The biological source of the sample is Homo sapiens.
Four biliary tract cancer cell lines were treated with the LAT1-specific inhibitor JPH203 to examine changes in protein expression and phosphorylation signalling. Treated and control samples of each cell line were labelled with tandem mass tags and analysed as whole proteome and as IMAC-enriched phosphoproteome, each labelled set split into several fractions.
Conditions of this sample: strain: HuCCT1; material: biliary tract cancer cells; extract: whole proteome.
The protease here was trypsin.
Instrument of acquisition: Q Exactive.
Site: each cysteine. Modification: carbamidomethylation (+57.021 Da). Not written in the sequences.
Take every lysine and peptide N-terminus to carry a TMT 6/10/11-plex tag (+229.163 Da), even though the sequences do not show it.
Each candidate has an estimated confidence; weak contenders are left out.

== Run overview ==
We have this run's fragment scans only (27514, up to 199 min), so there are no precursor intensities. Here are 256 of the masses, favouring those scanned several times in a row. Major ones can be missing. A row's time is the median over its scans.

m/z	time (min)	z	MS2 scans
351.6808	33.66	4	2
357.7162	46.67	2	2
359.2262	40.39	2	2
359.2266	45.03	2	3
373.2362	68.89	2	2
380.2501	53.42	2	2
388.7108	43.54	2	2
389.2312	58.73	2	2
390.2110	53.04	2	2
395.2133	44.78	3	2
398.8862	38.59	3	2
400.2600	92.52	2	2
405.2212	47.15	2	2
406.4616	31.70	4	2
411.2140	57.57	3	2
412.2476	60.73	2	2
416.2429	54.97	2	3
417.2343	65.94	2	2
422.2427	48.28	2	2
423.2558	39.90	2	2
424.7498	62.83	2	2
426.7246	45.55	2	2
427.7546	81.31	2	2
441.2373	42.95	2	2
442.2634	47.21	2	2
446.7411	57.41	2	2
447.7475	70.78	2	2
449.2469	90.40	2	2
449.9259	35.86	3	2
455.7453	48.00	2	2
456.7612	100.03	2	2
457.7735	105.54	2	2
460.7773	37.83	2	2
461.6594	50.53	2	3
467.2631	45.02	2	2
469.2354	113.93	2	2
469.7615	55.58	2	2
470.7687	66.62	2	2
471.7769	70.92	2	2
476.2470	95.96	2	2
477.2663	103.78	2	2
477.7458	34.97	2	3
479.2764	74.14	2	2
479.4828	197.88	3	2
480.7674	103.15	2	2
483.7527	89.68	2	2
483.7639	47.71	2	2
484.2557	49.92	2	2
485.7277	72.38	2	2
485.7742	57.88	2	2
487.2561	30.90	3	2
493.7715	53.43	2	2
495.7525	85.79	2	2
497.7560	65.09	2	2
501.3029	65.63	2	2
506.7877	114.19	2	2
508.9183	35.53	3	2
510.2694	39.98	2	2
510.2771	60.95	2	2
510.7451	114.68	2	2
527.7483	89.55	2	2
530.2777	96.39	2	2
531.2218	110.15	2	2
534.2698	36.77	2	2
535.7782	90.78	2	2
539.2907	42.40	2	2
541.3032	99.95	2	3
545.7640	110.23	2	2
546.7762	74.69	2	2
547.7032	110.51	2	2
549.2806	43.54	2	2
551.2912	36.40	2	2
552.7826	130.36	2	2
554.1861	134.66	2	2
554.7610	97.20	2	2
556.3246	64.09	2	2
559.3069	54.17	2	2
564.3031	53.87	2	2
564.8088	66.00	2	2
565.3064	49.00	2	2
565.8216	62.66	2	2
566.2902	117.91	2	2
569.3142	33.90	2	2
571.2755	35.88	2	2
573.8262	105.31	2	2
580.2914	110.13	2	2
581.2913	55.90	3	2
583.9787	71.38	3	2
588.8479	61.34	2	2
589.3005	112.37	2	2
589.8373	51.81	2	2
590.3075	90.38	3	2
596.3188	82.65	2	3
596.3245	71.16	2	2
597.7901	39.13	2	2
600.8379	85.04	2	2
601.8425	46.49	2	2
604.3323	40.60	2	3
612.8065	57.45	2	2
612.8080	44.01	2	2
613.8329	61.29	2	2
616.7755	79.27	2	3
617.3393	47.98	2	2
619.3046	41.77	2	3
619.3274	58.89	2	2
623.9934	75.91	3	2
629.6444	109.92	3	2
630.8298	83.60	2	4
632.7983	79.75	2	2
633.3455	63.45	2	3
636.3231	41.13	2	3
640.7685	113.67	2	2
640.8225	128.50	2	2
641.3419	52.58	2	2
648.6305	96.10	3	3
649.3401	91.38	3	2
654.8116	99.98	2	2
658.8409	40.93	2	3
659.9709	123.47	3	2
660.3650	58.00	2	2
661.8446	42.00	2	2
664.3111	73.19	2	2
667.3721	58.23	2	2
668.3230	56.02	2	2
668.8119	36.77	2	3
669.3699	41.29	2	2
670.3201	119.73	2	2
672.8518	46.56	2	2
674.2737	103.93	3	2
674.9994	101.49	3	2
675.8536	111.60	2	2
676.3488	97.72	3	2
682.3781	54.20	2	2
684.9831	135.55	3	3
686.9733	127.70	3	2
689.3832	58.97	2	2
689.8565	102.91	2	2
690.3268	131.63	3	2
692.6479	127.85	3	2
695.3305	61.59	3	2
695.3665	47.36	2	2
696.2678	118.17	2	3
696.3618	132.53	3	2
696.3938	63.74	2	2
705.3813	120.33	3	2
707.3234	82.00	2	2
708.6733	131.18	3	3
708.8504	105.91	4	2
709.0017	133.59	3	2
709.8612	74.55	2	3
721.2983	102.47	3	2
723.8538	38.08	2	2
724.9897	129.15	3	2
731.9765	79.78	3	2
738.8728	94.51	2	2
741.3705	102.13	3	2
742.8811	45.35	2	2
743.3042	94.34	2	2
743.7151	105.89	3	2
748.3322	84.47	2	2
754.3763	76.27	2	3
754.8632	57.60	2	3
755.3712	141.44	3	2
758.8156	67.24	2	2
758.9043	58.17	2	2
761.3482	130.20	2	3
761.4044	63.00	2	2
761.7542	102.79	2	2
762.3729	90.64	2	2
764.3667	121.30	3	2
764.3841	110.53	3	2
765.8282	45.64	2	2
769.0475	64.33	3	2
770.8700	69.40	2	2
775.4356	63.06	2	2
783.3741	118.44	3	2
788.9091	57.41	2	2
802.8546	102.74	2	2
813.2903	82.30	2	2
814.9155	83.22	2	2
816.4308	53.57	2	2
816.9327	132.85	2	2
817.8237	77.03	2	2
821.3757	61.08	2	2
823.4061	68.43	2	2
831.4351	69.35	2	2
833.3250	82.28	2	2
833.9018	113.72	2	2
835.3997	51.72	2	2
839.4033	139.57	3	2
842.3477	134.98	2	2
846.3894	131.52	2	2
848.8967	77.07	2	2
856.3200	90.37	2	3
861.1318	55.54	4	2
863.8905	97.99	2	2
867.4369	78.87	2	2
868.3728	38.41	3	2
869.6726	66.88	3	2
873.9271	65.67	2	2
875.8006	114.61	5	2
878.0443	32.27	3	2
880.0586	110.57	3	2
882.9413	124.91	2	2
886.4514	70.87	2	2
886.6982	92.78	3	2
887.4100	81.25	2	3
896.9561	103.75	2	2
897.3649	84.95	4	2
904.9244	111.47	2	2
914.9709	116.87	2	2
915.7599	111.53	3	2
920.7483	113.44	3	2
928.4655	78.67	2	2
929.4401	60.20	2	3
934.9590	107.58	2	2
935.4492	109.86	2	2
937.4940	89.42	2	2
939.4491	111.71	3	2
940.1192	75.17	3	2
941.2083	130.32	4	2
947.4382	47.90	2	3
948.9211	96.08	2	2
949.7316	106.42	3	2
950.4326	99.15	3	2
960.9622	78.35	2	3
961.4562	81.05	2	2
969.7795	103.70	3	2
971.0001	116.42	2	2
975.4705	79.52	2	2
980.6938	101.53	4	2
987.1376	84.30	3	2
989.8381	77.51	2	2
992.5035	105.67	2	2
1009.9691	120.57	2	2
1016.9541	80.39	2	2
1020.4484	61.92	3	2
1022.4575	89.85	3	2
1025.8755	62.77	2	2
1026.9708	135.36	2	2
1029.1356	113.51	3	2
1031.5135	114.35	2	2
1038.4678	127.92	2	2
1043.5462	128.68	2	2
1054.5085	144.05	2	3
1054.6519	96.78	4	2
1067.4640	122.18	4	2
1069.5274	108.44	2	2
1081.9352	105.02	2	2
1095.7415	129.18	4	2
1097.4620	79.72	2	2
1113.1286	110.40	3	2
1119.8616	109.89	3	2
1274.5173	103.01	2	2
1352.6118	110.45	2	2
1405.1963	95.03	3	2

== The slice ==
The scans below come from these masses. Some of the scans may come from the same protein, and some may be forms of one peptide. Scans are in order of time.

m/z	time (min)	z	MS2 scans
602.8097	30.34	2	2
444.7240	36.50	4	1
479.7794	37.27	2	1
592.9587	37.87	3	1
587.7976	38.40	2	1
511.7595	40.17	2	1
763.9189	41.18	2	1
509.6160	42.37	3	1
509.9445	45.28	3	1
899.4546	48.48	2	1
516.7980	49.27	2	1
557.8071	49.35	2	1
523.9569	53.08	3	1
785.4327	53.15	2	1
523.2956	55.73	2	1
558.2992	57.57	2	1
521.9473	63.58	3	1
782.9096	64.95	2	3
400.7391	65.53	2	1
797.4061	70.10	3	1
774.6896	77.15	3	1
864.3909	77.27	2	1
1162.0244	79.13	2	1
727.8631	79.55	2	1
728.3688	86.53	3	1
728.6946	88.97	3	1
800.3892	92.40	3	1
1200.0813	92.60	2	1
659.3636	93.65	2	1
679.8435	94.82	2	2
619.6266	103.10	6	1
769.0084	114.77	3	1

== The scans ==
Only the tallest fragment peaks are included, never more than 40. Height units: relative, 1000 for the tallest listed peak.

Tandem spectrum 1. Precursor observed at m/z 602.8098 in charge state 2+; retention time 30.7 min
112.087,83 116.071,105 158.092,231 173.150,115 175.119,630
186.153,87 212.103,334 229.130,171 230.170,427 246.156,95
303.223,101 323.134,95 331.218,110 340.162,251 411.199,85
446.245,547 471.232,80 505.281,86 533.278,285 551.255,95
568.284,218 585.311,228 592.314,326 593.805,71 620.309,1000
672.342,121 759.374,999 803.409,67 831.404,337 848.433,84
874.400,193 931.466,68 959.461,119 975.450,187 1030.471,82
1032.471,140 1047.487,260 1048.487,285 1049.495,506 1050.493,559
Fragment assignments:
175.119 y1+ +R
246.156 y2+ +A
585.311 y5+ +PNQ
672.342 y6+ +S
759.374 y7+ +S
874.400 y8+ +D
331.218 b1+ +T
446.245 b2+ +D
533.278 b3+ +S
620.309 b4+ +S
831.404 b6+ +PN
959.461 b7+ +Q
158.092 y1-NH3+
229.130 y2-NH3+
471.232 y4-NH3+
568.284 y5-NH3+
303.223 a1+
505.281 a3+
592.314 a4+
803.409 a6+
931.466 a7+
593.805 precursor-H2O++
212.103 PN internal
340.162 PNQ internal
411.199 PNQA internal
112.087 immonium R-NH3
230.170 cleaved tag
Best candidate: TDSSPNQAR [0.99]

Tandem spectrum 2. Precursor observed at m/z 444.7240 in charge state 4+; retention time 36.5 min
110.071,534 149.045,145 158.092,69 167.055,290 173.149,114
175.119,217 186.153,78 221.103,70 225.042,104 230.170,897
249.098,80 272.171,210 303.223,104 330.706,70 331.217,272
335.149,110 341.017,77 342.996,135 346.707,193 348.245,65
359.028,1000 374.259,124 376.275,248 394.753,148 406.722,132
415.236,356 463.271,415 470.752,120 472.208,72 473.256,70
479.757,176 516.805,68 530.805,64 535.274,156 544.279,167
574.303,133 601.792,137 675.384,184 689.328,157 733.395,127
Fragment assignments:
376.275 y1+ +K
346.707 y3++ +CR
415.236 y4++ +H
479.757 y5++ +E
544.279 y6++ +E
601.792 y7++ +D
331.217 b1+ +T
574.303 b3+ +DQ
689.328 b4+ +D
675.384 y3-NH3+
406.722 y4-NH3++
470.752 y5-H2O++
535.274 y6-H2O++
303.223 a1+
110.071 immonium H
230.170 cleaved tag
Best candidate: TDQDEEHCRK [0.99]

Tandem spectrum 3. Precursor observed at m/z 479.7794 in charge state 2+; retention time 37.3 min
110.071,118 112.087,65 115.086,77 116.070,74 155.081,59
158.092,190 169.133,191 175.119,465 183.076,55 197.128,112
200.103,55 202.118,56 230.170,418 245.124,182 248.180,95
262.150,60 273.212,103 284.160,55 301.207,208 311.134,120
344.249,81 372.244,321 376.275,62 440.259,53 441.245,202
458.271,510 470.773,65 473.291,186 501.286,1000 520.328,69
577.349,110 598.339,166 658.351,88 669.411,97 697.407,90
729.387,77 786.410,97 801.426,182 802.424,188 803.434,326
Fragment assignments:
175.119 y1+ +R
262.150 y2+ +S
458.271 y4+ +PV
658.351 y6+ +AE
301.207 b1+ +A
372.244 b2+ +A
501.286 b3+ +E
598.339 b4+ +P
697.407 b5+ +V
158.092 y1-NH3+
245.124 y2-NH3+
440.259 y4-H2O+
441.245 y4-NH3+
273.212 a1+
344.249 a2+
473.291 a3+
669.411 a5+
470.773 precursor-H2O++
169.133 PV-CO internal
197.128 PV internal
284.160 PVS internal
112.087 immonium R-NH3
230.170 cleaved tag
Best candidate: AAEPVSR [0.99]

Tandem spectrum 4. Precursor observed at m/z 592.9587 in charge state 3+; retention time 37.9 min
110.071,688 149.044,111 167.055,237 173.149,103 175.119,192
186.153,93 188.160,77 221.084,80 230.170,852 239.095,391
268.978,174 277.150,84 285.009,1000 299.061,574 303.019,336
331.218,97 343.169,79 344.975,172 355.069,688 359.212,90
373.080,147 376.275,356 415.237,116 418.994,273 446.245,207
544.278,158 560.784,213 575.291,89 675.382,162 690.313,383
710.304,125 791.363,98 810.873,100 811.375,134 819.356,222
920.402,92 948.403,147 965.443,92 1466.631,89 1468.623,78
Compared with scan 2, this peptide measures about 0.99 Da heavier. Recurring here: scan 2's b1+, y1+, y4++ and y6++. Shifted by that mass: scan 2's b3+ to 575.291, b4+ to 690.313.
Fragment assignments:
376.275 y1+ +K
415.237 y4++ +HCR
544.278 y6++ +EE
331.218 b1+ +T
446.245 b2+ +D
575.291 b3+ +Q(deam)
690.313 b4+ +D
819.356 b5+ +E
948.403 b6+ +E
675.382 y3-NH3+
791.363 a5+
920.402 a6+
110.071 immonium H
230.170 cleaved tag
Best candidate: TDQ(deam)DEEHCRK [0.99]

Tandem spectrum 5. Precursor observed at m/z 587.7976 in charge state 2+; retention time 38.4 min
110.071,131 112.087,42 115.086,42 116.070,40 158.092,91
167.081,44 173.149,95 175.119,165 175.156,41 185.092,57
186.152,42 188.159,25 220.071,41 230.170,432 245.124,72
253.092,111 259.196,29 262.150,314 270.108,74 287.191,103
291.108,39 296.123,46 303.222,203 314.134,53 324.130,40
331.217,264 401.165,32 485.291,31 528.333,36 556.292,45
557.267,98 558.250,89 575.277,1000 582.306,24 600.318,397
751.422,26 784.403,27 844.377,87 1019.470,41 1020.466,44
Fragment assignments:
175.119 y1+ +R
262.150 y2+ +S
575.277 y5+ +PSE
844.377 y8+ +PGD
331.217 b1+ +T
485.291 b3+ +PG
600.318 b4+ +D
784.403 b6+ +PS
158.092 y1-NH3+
245.124 y2-NH3+
557.267 y5-H2O+
558.250 y5-NH3+
582.306 b4-H2O+
303.222 a1+
167.081 PS-H2O internal
185.092 PS internal
270.108 PGD internal
296.123 PSE-H2O internal
314.134 PSE internal
401.165 PSES internal
112.087 immonium R-NH3
230.170 cleaved tag
Best candidate: TPGDPSESR [0.99]

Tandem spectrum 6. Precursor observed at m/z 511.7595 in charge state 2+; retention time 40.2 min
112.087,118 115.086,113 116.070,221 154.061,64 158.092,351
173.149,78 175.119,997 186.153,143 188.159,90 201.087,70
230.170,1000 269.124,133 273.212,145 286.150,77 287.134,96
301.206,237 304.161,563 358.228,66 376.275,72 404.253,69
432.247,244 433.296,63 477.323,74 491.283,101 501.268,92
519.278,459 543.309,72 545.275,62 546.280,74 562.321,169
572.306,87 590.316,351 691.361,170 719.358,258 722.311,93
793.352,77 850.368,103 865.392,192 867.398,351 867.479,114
Fragment assignments:
175.119 y1+ +R
304.161 y2+ +E
722.311 y6+
301.206 b1+ +A
432.247 b2+ +M
519.278 b3+ +S
590.316 b4+ +A
719.358 b5+ +E
158.092 y1-NH3+
286.150 y2-H2O+
287.134 y2-NH3+
501.268 b3-H2O+
572.306 b4-H2O+
273.212 a1+
404.253 a2+
491.283 a3+
562.321 a4+
691.361 a5+
201.087 AE internal
112.087 immonium R-NH3
230.170 cleaved tag
Best candidate: AMSAEER [0.99]

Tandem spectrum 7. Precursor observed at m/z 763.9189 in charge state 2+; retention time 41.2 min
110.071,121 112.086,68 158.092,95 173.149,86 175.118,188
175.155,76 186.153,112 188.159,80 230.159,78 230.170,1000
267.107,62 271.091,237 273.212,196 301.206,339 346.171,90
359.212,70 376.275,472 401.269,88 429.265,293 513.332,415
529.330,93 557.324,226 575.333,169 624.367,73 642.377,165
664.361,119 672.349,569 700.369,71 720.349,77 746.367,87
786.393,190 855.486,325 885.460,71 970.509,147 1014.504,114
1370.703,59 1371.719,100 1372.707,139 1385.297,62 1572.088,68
Fragment assignments:
376.275 y1+ +K
513.332 y2+ +H
642.377 y3+ +E
855.486 y5+ +NV
970.509 y6+ +N(deam)
301.206 b1+ +A
429.265 b2+ +Q
557.324 b3+ +Q
672.349 b4+ +N(deam)
786.393 b5+ +N
885.460 b6+ +V
1014.504 b7+ +E
624.367 y3-H2O+
273.212 a1+
401.269 a2+
529.330 a3+
267.107 EH internal
110.071 immonium H
230.170 cleaved tag
Best candidate: AQQN(deam)NVEHK [0.99]

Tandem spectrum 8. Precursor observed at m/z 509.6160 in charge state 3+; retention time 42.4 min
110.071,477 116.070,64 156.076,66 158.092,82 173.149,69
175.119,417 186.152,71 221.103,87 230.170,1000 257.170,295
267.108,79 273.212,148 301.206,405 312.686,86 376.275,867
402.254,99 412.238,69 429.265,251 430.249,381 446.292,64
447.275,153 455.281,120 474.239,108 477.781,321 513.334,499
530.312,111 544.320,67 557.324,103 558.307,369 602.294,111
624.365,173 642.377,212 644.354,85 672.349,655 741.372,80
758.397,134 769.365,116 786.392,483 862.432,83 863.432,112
Fragment assignments:
376.275 y1+ +K
513.334 y2+ +H
257.170 y2++
642.377 y3+ +E
301.206 b1+ +A
429.265 b2+ +Q
558.307 b3+ +Q(deam)
672.349 b4+ +N
786.392 b5+ +N
624.365 y3-H2O+
312.686 y3-H2O++
412.238 b2-NH3+
769.365 b5-NH3+
273.212 a1+
530.312 a3+
644.354 a4+
758.397 a5+
267.108 EH internal
110.071 immonium H
230.170 cleaved tag
Best candidate: AQQ(deam)NNVEHK [0.40]; else AQQN(deam)NVEHK [0.35]; else AQ(deam)QNNVEHK [0.20]
Same sequence; the site is what is uncertain.

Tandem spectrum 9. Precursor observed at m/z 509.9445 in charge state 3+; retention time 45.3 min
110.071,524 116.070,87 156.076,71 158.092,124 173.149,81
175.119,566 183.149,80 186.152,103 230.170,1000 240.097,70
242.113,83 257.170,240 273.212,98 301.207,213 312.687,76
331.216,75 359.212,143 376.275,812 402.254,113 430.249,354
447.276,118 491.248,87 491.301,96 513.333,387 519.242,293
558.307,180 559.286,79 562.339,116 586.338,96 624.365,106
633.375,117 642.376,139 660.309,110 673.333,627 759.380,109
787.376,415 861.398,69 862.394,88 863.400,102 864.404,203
Compared with scan 7, this peptide measures about 0.99 Da heavier. Recurring here: that scan's b1+, y1+, y2+ and y3+. Moved by the same mass: that scan's b2+ to 430.249, b3+ to 558.307, b4+ to 673.333, b5+ to 787.376.
Fragment assignments:
376.275 y1+ +K
513.333 y2+ +H
257.170 y2++
642.376 y3+ +E
301.207 b1+ +A
430.249 b2+ +Q(deam)
558.307 b3+ +Q
673.333 b4+ +N(deam)
787.376 b5+ +N
624.365 y3-H2O+
312.687 y3-H2O++
273.212 a1+
402.254 a2+
759.380 a5+
110.071 immonium H
230.170 cleaved tag
Best candidate: AQ(deam)QN(deam)NVEHK [0.90]

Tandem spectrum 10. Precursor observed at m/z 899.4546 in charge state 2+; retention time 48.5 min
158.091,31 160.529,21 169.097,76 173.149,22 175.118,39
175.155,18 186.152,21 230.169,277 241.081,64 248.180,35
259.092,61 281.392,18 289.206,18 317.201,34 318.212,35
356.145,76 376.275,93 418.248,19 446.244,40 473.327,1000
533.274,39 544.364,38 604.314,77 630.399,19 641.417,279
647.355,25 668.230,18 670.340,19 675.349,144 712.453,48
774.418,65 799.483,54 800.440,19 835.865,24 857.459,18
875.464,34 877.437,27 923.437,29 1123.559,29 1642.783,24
Fragment assignments:
175.118 y1+ +R
923.437 y9+
1123.559 y11+ +VT
317.201 b1+ +S
446.244 b2+ +Q(deam)
533.274 b3+ +S
604.314 b4+ +A
675.349 b5+ +A
774.418 b6+ +V
875.464 b7+ +T
158.091 y1-NH3+
857.459 b7-H2O+
289.206 a1+
418.248 a2+
647.355 a5+
230.169 cleaved tag
Best candidate: SQ(deam)SAAVTPSSTTSSTR [0.99]

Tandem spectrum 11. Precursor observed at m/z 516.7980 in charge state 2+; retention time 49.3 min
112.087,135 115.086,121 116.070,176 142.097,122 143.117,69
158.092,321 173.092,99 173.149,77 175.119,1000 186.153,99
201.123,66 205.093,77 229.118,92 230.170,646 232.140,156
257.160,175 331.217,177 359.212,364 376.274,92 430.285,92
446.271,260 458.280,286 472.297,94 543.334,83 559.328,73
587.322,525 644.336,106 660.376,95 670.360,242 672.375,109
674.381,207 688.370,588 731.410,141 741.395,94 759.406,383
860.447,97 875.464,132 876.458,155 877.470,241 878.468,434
Fragment assignments:
175.119 y1+ +R
446.271 y4+ +TAV
674.381 y6+ +VQ(deam)
359.212 b1+ +E
458.280 b2+ +V
587.322 b3+ +Q(deam)
688.370 b4+ +T
759.406 b5+ +A
158.092 y1-NH3+
257.160 y2-NH3+
670.360 b4-H2O+
741.395 b5-H2O+
331.217 a1+
430.285 a2+
559.328 a3+
660.376 a4+
731.410 a5+
173.092 TA internal
201.123 VQ(deam)-CO internal
229.118 VQ(deam) internal
112.087 immonium R-NH3
230.170 cleaved tag
Best candidate: EVQ(deam)TAVR [0.99]

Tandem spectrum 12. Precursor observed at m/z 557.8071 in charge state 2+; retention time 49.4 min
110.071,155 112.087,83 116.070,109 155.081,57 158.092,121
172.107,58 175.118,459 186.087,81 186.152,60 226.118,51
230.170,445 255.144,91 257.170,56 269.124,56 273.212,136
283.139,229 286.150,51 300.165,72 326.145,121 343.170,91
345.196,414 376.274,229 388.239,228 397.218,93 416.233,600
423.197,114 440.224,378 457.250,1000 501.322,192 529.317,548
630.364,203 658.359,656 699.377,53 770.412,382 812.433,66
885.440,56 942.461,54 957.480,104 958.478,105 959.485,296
Fragment assignments:
175.118 y1+ +R
457.250 y4+ +PGQ
699.377 y6+ +LE
770.412 y7+ +A
345.196 b1+ +D
416.233 b2+ +A
529.317 b3+ +L
658.359 b4+ +E
812.433 b6+ +PG
158.092 y1-NH3+
286.150 y2-NH3+
343.170 y3-NH3+
440.224 y4-NH3+
388.239 a2+
501.322 a3+
630.364 a4+
155.081 PG internal
186.087 GQ internal
283.139 PGQ internal
112.087 immonium R-NH3
230.170 cleaved tag
Best candidate: DALEPGQR [0.99]

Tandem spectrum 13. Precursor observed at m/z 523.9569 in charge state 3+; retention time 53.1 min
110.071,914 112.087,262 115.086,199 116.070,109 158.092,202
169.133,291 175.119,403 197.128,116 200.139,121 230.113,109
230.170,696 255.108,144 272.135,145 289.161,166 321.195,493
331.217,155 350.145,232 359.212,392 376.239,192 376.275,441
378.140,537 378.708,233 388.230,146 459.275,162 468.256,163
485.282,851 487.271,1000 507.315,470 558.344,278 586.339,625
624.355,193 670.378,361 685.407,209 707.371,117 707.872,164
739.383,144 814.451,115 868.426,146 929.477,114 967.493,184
Fragment assignments:
175.119 y1+ +R
289.161 y3+ +GG
388.230 y4+ +V
485.282 y5+ +P
321.195 y6++ +R
378.708 y7++ +D
359.212 b1+ +E
487.271 b2+ +Q
586.339 b3+ +V
685.407 b4+ +V
814.451 b5+ +E
929.477 b6+ +D
158.092 y1-NH3+
272.135 y3-NH3+
468.256 y5-NH3+
624.355 y6-NH3+
739.383 y7-NH3+
868.426 y8-NH3+
967.493 y9-NH3+
331.217 a1+
459.275 a2+
558.344 a3+
169.133 PV-CO internal
197.128 PV internal
112.087 immonium R-NH3
230.170 cleaved tag
Best candidate: EQVVEDRPVGGR [0.99]

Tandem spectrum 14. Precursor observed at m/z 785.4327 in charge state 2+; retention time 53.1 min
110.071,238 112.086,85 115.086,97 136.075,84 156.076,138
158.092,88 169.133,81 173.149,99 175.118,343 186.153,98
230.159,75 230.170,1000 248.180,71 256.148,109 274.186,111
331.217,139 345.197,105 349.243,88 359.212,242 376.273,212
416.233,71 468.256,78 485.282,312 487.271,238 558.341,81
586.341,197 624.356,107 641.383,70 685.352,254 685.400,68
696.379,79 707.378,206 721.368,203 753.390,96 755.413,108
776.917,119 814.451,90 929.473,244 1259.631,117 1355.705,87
Same neutral mass as scan 13, at another charge and at about the same time. Recurring here: that scan's b1+, b2+, b3+, b4+, b5+, b6+, y1+ and y5+.
Fragment assignments:
175.118 y1+ +R
485.282 y5+
641.383 y6+ +R
359.212 b1+ +E
487.271 b2+ +Q
586.341 b3+ +V
685.400 b4+ +V
814.451 b5+ +E
929.473 b6+ +D
158.092 y1-NH3+
468.256 y5-NH3+
624.356 y6-NH3+
331.217 a1+
558.341 a3+
776.917 precursor-NH3++
112.086 immonium R-NH3
230.170 cleaved tag
Best candidate: EQVVEDRPVGGR [0.99]

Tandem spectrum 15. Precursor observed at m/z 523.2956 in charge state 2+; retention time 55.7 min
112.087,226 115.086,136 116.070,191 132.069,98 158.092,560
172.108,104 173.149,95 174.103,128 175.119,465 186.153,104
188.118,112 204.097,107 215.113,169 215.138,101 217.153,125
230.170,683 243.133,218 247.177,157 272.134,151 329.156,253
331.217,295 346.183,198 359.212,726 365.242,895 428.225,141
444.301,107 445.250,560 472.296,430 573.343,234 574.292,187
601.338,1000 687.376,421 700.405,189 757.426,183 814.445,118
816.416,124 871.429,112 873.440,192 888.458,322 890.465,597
Fragment assignments:
175.119 y1+ +R
346.183 y4+ +GGG
445.250 y5+ +V
574.292 y6+ +E
687.376 y7+ +I
359.212 b1+ +E
472.296 b2+ +I
601.338 b3+ +E
700.405 b4+ +V
757.426 b5+ +G
814.445 b6+ +G
158.092 y1-NH3+
215.113 y2-NH3+
272.134 y3-NH3+
329.156 y4-NH3+
428.225 y5-NH3+
331.217 a1+
444.301 a2+
573.343 a3+
215.138 IE-CO internal
243.133 IE internal
112.087 immonium R-NH3
230.170 cleaved tag
Best candidate: EIEVGGGR [0.99]

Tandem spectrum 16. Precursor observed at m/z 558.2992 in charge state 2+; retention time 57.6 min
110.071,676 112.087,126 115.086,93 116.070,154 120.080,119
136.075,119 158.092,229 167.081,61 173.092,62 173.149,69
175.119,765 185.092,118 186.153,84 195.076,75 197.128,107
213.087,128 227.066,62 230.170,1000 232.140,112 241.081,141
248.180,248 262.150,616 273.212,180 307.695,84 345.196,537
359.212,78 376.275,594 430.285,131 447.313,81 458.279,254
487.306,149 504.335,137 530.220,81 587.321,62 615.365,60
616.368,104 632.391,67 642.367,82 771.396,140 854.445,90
Fragment assignments:
175.119 y1+ +R
262.150 y2+ +S
771.396 y7+
345.196 b1+ +D
458.279 b2+ +L
642.367 b4+ +PS
854.445 b6+ +PD
158.092 y1-NH3+
430.285 a2+
112.087 immonium R-NH3
230.170 cleaved tag
Best candidate: DLPSPDSR [0.98]

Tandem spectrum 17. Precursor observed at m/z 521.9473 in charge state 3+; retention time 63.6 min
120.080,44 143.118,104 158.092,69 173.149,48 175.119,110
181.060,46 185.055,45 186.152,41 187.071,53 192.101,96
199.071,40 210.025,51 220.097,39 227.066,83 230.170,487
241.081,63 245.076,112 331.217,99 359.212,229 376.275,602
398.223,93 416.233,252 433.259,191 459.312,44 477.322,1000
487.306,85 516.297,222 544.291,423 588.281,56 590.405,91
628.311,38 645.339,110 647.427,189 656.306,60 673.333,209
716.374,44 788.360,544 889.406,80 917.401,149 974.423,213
Fragment assignments:
376.275 y1+ +K
477.322 y2+ +T
590.405 y3+ +L
647.427 y4+ +G
359.212 b1+ +E
416.233 b2+ +G
544.291 b3+ +Q
673.333 b4+ +E
788.360 b5+ +D
917.401 b6+ +Q(deam)
974.423 b7+ +G
459.312 y2-H2O+
398.223 b2-H2O+
656.306 b4-NH3+
331.217 a1+
516.297 a3+
645.339 a4+
889.406 a6+
187.071 Q(deam)G internal
227.066 ED-H2O internal
245.076 ED internal
230.170 cleaved tag
Best candidate: EGQEDQ(deam)GLTK [0.99]

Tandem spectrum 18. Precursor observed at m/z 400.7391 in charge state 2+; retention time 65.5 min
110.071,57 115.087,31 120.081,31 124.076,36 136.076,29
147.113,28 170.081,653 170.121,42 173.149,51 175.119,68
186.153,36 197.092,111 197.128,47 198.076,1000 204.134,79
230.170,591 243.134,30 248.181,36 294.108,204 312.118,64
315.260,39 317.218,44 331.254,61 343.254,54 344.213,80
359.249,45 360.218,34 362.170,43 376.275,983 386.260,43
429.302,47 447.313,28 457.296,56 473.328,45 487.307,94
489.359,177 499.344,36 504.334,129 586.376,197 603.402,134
Fragment assignments: none made
Best candidate: unidentified

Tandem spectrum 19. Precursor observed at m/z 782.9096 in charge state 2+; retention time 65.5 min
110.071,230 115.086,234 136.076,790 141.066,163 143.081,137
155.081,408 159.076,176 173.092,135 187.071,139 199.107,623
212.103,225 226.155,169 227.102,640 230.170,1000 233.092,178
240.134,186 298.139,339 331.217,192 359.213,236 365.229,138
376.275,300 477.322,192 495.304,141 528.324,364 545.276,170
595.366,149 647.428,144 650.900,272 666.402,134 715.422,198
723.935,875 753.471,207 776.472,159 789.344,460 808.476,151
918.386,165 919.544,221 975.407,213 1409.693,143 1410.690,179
Relative to scan 17, this peptide measures about 0.98 Da heavier. The peaks in common include scan 17's b1+, y1+, y2+ and y4+. Shifted by that mass: that scan's b3+ to 545.276, b5+ to 789.344, b6+ to 918.386, b7+ to 975.407.
Fragment assignments:
376.275 y1+ +K
477.322 y2+ +T
647.428 y4+ +GL
776.472 y5+ +Q(deam)
359.213 b1+ +E
545.276 b3+ +GQ(deam)
789.344 b5+ +ED
918.386 b6+ +Q(deam)
975.407 b7+ +G
331.217 a1+
230.170 cleaved tag
Best candidate: EGQ(deam)EDQ(deam)GLTK [0.95]

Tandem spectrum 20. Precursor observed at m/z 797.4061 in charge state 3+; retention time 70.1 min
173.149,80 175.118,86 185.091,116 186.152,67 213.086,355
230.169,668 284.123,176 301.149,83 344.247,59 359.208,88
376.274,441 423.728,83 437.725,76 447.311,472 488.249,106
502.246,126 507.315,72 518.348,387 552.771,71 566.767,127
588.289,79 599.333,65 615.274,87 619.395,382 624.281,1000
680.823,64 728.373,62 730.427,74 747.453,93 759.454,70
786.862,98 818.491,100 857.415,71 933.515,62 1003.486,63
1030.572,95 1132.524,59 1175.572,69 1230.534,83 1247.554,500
Fragment assignments:
376.274 y1+ +K
447.311 y2+ +A
518.348 y3+ +A
619.395 y4+ +T
747.453 y5+ +Q
818.491 y6+ +A
933.515 y7+ +D
1030.572 y8+ +P
437.725 b5++
1003.486 b6+ +E
502.246 b6++
1132.524 b7+ +E
566.767 b7++
1247.554 b8+ +D
624.281 b8++
680.823 b9++ +L
786.862 b11++ +PD
730.427 y5-NH3+
599.333 b3-NH3+
728.373 b4-NH3+
857.415 b5-NH3+
1230.534 b8-NH3+
615.274 b8-H2O++
185.091 PD-CO internal
213.086 PD internal
284.123 PDA internal
301.149 AQT internal
230.169 cleaved tag
Best candidate: RTEEEEEDLPDAQTAAK [0.99]

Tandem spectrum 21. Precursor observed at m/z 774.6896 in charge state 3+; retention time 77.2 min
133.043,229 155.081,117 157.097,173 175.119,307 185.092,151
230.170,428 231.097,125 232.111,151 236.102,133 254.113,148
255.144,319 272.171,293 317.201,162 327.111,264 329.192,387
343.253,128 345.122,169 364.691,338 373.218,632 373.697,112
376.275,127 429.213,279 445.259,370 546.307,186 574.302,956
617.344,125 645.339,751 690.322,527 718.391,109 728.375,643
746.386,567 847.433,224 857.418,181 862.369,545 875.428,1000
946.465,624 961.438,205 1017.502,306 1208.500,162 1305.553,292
Fragment assignments:
175.119 y1+ +R
272.171 y2+ +P
373.218 y3+ +T
690.322 y6+ +MAD
862.369 y8+ +GD
961.438 y9+ +V
1208.500 y11+ +SC
1305.553 y12+ +P
317.201 b1+ +S
445.259 b2+ +Q
574.302 b3+ +E
645.339 b4+ +A
746.386 b5+ +T
875.428 b6+ +E
946.465 b7+ +A
1017.502 b8+ +A
255.144 y2-NH3+
728.375 b5-H2O+
857.418 b6-H2O+
546.307 a3+
617.344 a4+
718.391 a5+
847.433 a6+
157.097 VG internal
185.092 PS internal
231.097 TE internal
327.111 PSC-H2O internal
345.122 PSC internal
133.043 immonium C(cam)
230.170 cleaved tag
Best candidate: SQEATEAAPSCVGDMADTPR [0.99]

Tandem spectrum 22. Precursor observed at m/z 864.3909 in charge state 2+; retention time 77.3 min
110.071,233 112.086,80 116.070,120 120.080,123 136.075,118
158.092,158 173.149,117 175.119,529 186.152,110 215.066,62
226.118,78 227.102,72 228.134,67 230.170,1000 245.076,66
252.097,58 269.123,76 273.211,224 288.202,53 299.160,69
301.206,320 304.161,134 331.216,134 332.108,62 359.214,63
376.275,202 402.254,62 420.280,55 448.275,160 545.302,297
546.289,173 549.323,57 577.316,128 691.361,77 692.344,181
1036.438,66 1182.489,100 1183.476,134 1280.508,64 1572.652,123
Fragment assignments:
175.119 y1+ +R
304.161 y2+ +E
545.302 y4+ +LQ
1036.438 y8+
1280.508 y10+ +EN(deam)
301.206 b1+ +A
448.275 b2+ +F
577.316 b3+ +E
692.344 b4+ +N(deam)
1183.476 b8+
158.092 y1-NH3+
273.211 a1+
420.280 a2+
549.323 a3+
245.076 EN(deam) internal
332.108 SED internal
112.086 immonium R-NH3
120.080 immonium F
230.170 cleaved tag
Best candidate: AFEN(deam)CSEDLQER [0.95]

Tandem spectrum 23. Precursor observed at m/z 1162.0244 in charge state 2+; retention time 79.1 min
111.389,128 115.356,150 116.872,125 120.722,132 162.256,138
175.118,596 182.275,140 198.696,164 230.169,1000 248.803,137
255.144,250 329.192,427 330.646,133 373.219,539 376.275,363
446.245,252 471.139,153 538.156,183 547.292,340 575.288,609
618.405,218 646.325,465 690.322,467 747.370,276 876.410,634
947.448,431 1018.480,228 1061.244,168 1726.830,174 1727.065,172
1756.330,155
Relative to scan 21, the neutral mass is about 0.99 Da heavier. Recurring here: that scan's y1+, y3+ and y6+. Shifted by that mass: that scan's b2+ to 446.245, b3+ to 575.288, b4+ to 646.325, b5+ to 747.370, b6+ to 876.410.
Fragment assignments:
175.118 y1+ +R
373.219 y3+ +TP
690.322 y6+ +MAD
446.245 b2+ +SQ(deam)
575.288 b3+ +E
646.325 b4+ +A
747.370 b5+ +T
876.410 b6+ +E
947.448 b7+ +A
1018.480 b8+ +A
255.144 y2-NH3+
547.292 a3+
230.169 cleaved tag
Best candidate: SQ(deam)EATEAAPSCVGDMADTPR [0.98]

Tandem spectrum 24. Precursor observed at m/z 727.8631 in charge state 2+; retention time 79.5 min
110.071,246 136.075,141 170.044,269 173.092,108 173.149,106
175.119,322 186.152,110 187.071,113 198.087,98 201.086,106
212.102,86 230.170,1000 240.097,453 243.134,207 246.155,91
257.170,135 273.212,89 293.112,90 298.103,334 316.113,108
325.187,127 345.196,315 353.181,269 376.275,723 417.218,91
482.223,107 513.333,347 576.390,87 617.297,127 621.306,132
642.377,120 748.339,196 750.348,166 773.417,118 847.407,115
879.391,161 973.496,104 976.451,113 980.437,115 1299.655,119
Fragment assignments: none made
Best candidate: unidentified

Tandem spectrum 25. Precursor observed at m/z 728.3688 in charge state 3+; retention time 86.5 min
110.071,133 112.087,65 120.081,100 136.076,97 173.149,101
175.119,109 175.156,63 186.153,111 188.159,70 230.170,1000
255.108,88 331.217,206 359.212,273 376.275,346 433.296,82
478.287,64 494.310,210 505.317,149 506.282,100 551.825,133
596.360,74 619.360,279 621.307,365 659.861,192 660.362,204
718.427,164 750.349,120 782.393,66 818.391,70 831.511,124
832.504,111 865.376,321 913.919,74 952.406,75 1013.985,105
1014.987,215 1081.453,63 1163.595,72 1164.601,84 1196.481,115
Fragment assignments:
376.275 y1+ +K
505.317 y2+ +E
619.360 y3+ +N
718.427 y4+ +V
831.511 y5+ +L
494.310 y6++ +R
551.825 y7++ +D
659.861 y9++ +SE
359.212 b1+ +E
506.282 b2+ +F
621.307 b3+ +D
750.349 b4+ +E
865.376 b5+ +D
952.406 b6+ +S
1081.453 b7+ +E
1196.481 b8+ +D
331.217 a1+
478.287 a2+
112.087 immonium R-NH3
120.081 immonium F
230.170 cleaved tag
660.362 y9++ isotope
Best candidate: EFDEDSEDRLVNEK [0.99]

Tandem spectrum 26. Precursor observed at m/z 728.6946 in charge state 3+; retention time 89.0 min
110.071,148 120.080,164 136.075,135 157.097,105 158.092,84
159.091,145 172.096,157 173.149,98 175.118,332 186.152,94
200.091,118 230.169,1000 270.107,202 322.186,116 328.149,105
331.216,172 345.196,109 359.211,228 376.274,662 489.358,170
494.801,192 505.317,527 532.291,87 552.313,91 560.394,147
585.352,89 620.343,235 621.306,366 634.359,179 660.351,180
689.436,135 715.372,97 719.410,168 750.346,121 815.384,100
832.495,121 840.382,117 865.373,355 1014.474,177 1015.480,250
Against scan 25, the neutral mass is about 0.98 Da heavier. Recurring here: that scan's b1+, b3+, b4+, b5+, y1+ and y2+. Moved by the same mass, divided by the ion's charge: scan 25's y3+ to 620.343, y4+ to 719.410, y5+ to 832.495, y6++ to 494.801, y7++ to 552.313.
Fragment assignments:
376.274 y1+ +K
505.317 y2+ +E
620.343 y3+ +N(deam)
719.410 y4+ +V
832.495 y5+ +L
494.801 y6++ +R
552.313 y7++ +D
660.351 y9++ +SE
359.211 b1+ +E
621.306 b3+ +FD
750.346 b4+ +E
865.373 b5+ +D
840.382 b12++
331.216 a1+
120.080 immonium F
230.169 cleaved tag
Best candidate: EFDEDSEDRLVN(deam)EK [0.99]

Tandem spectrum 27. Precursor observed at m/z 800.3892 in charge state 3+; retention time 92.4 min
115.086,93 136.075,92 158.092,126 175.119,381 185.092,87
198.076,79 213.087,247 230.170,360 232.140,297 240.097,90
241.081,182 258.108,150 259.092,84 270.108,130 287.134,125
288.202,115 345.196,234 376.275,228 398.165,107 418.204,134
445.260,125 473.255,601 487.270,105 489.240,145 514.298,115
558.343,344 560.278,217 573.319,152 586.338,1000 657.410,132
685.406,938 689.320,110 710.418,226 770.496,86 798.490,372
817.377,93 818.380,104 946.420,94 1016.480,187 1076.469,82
Fragment assignments:
175.119 y1+ +R
232.140 y2+ +G
418.204 y4+ +GE
489.240 y5+ +A
560.278 y6+ +A
689.320 y7+ +E
817.377 y8+ +Q
946.420 y9+ +E
345.196 b1+ +D
473.255 b2+ +Q
586.338 b3+ +L
685.406 b4+ +V
798.490 b5+ +I
158.092 y1-NH3+
445.260 a2+
558.343 a3+
657.410 a4+
770.496 a5+
185.092 PD-CO internal
213.087 PD internal
240.097 QE-H2O internal
241.081 EE-H2O internal
258.108 QE internal
259.092 EE internal
270.108 PDG internal
398.165 PDGQ internal
230.170 cleaved tag
Best candidate: DQLVIPDGQEEEQEAAGEGR [0.99]

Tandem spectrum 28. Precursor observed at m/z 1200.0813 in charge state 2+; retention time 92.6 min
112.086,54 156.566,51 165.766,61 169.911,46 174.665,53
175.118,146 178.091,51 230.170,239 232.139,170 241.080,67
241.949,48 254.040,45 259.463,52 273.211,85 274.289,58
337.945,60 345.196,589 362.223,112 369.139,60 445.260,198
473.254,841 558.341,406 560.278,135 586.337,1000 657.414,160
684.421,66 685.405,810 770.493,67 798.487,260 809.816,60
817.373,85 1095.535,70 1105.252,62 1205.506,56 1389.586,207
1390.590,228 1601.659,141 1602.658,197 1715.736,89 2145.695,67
Same neutral mass as scan 27, at another charge and at about the same time. Recurring here: scan 27's b2+, b3+, b4+, b5+, y1+, y2+, y6+ and y8+.
Fragment assignments:
175.118 y1+ +R
232.139 y2+ +G
560.278 y6+
817.373 y8+ +QE
1389.586 y13+
1601.659 y15+ +PD
345.196 b1+ +D
473.254 b2+ +Q
586.337 b3+ +L
685.405 b4+ +V
798.487 b5+ +I
445.260 a2+
558.341 a3+
657.414 a4+
770.493 a5+
112.086 immonium R-NH3
230.170 cleaved tag
1390.590 y13+ isotope
1602.658 y15+ isotope
Best candidate: DQLVIPDGQEEEQEAAGEGR [0.99]

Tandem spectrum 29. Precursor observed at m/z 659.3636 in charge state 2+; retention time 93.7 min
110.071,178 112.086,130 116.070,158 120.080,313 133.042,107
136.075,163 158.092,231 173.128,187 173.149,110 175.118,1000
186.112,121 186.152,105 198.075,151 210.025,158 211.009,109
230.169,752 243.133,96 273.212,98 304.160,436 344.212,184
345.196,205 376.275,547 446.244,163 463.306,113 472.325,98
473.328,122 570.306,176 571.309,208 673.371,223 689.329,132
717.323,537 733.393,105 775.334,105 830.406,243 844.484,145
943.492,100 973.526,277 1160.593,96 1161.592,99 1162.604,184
Fragment assignments:
175.118 y1+ +R
844.484 y8+
973.526 y9+ +Q(deam)
345.196 b1+ +D
717.323 b5+
830.406 b6+ +L
943.492 b7+ +L
158.092 y1-NH3+
446.244 a2+
689.329 a5+
112.086 immonium R-NH3
230.169 cleaved tag
Best candidate: DQ(deam)GGELLSLR [0.99]

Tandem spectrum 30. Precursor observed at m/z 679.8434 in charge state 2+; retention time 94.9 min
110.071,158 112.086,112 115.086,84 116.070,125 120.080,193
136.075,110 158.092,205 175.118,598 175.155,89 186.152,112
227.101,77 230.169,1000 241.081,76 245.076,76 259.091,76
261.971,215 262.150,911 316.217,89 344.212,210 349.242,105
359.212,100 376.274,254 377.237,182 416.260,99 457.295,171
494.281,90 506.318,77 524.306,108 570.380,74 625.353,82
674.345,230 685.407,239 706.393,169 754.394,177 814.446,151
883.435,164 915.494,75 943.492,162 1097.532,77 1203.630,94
Fragment assignments:
175.118 y1+ +R
262.150 y2+ +S
377.237 b1+ +F
524.306 b2+ +F
625.353 b3+ +T
754.394 b4+ +E
883.435 b5+ +E
1097.532 b7+ +VD
158.092 y1-NH3+
349.242 a1+
112.086 immonium R-NH3
120.080 immonium F
230.169 cleaved tag
Best candidate: FFTEEVDSR [0.99]

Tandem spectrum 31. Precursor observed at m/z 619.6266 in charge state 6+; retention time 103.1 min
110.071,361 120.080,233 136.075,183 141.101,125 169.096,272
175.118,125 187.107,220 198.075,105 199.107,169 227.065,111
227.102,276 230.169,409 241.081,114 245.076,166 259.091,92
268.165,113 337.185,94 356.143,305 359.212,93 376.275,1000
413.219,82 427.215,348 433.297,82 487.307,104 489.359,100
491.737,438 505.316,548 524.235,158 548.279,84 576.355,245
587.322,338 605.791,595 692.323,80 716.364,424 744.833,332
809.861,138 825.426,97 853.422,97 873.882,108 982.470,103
Fragment assignments:
376.275 y1+ +K
505.316 y2+ +E
576.355 y3+ +A
359.212 b1+ +E
587.322 b3+ +LD
716.364 b4+ +E
853.422 b5+ +H
427.215 b5++
982.470 b6+ +E
491.737 b6++
548.279 b7++ +L
605.791 b8++ +D
744.833 b10++ +YD
873.882 b12++ +EE
487.307 y2-H2O+
825.426 a5+
141.101 PA-CO internal
169.096 PA internal
199.107 PE-CO internal
227.065 DE-H2O internal
227.102 PE internal
241.081 EE-H2O internal
245.076 DE internal
259.091 EE internal
268.165 PAV internal
337.185 PAPA internal
356.143 PEE internal
524.235 PEEPA internal
110.071 immonium H
136.075 immonium Y
230.169 cleaved tag
Best candidate: ELDEHELDYDEEVPEEPAPAVQEDEAEK [0.90]

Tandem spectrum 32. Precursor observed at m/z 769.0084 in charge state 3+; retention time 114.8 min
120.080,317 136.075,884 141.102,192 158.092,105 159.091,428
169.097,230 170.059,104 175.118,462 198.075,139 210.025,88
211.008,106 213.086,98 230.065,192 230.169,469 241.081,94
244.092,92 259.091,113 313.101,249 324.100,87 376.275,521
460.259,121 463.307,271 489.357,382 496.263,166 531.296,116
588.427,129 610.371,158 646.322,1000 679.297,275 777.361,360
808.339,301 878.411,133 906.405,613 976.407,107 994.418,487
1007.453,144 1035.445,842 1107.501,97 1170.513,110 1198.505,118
Fragment assignments:
175.118 y1+ +R
679.297 y6+
808.339 y7+ +E
994.418 y8+ +W
1107.501 y9+ +I
460.259 b2+ +TE
531.296 b3+ +A
646.322 b4+ +D
777.361 b5+ +M
906.405 b6+ +E
1035.445 b7+ +E
1198.505 b8+ +Y
158.092 y1-NH3+
976.407 y8-H2O+
878.411 a6+
1007.453 a7+
1170.513 a8+
241.081 EE-H2O internal
244.092 EN internal
259.091 EE internal
136.075 immonium Y
159.091 immonium W
230.169 cleaved tag
Best candidate: TEADMEEYIWENSSSER [0.99]

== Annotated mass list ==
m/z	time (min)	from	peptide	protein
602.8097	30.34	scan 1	TDSSPNQAR	PTBP1
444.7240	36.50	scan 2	TDQDEEHCRK	ADRM1
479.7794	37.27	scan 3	AAEPVSR	SEPTIN9
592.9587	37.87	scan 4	TDQ(deam)DEEHCRK	ADRM1
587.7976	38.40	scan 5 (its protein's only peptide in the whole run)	TPGDPSESR	POP1 (rests on one peptide)
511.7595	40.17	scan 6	AMSAEER	MTHFS
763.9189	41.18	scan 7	AQQN(deam)NVEHK	RPS7
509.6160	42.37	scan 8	AQQ(deam)NNVEHK (site uncertain)	RPS7
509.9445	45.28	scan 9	AQ(deam)QN(deam)NVEHK	RPS7
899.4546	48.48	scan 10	SQ(deam)SAAVTPSSTTSSTR	ADRM1
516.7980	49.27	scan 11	EVQ(deam)TAVR	H2BC26 (or a close relative)
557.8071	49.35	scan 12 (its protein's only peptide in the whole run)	DALEPGQR	APRT (rests on one peptide)
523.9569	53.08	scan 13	EQVVEDRPVGGR	GOLM1
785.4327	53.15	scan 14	EQVVEDRPVGGR	GOLM1
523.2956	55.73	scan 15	EIEVGGGR	RPS7
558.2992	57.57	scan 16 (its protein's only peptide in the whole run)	DLPSPDSR	TCF20 (rests on one peptide)
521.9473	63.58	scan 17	EGQEDQ(deam)GLTK	PTBP1 (or a close relative)
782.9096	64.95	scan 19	EGQ(deam)EDQ(deam)GLTK	PTBP1 (or a close relative)
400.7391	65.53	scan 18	unknown	-
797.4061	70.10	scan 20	RTEEEEEDLPDAQTAAK	RGS10
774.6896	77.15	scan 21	SQEATEAAPSCVGDMADTPR	SEPTIN9
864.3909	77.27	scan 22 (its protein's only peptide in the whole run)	AFEN(deam)CSEDLQER	CBR3 (rests on one peptide)
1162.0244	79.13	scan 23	SQ(deam)EATEAAPSCVGDMADTPR	SEPTIN9
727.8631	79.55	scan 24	unknown	-
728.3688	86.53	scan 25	EFDEDSEDRLVNEK	SEPTIN9
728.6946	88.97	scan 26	EFDEDSEDRLVN(deam)EK	SEPTIN9
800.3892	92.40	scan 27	DQLVIPDGQEEEQEAAGEGR	GOLM1
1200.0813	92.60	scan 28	DQLVIPDGQEEEQEAAGEGR	GOLM1
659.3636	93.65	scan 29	DQ(deam)GGELLSLR	HARS1 (or a close relative)
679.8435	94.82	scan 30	FFTEEVDSR	ACAD9
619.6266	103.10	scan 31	ELDEHELDYDEEVPEEPAPAVQEDEAEK	ZC3H18
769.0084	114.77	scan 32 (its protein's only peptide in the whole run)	TEADMEEYIWENSSSER	MRPS35 (rests on one peptide)

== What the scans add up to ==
- Scans 1, 17 and 19: 2 peptides of Polypyrimidine tract-binding protein 1 (PTBP1, P26599). These scans cover residues 138-146 and 445-454 of its 557 residues. 1 of the peptides could also come from a close relative.
- Scans 2, 4 and 10: 2 peptides of Proteasomal ubiquitin receptor ADRM1 (ADRM1, Q16186). These scans cover residues 114-123 and 211-226 of its 407 residues.
- Scans 3, 21, 23, 25 and 26: 3 peptides of Septin-9 (SEPTIN9, Q9UHD8). These scans cover residues 100-106, 238-257 and 477-490 of its 586 residues.
- Scans 7, 8, 9 and 15: 2 peptides of Small ribosomal subunit protein eS7 (RPS7, P62081). These scans cover residues 50-57 and 161-169 of its 194 residues.
- Scans 13, 14, 27 and 28: 2 peptides of Golgi membrane protein 1 (GOLM1, Q8NBJ4). These scans cover residues 277-288 and 321-340 of its 401 residues.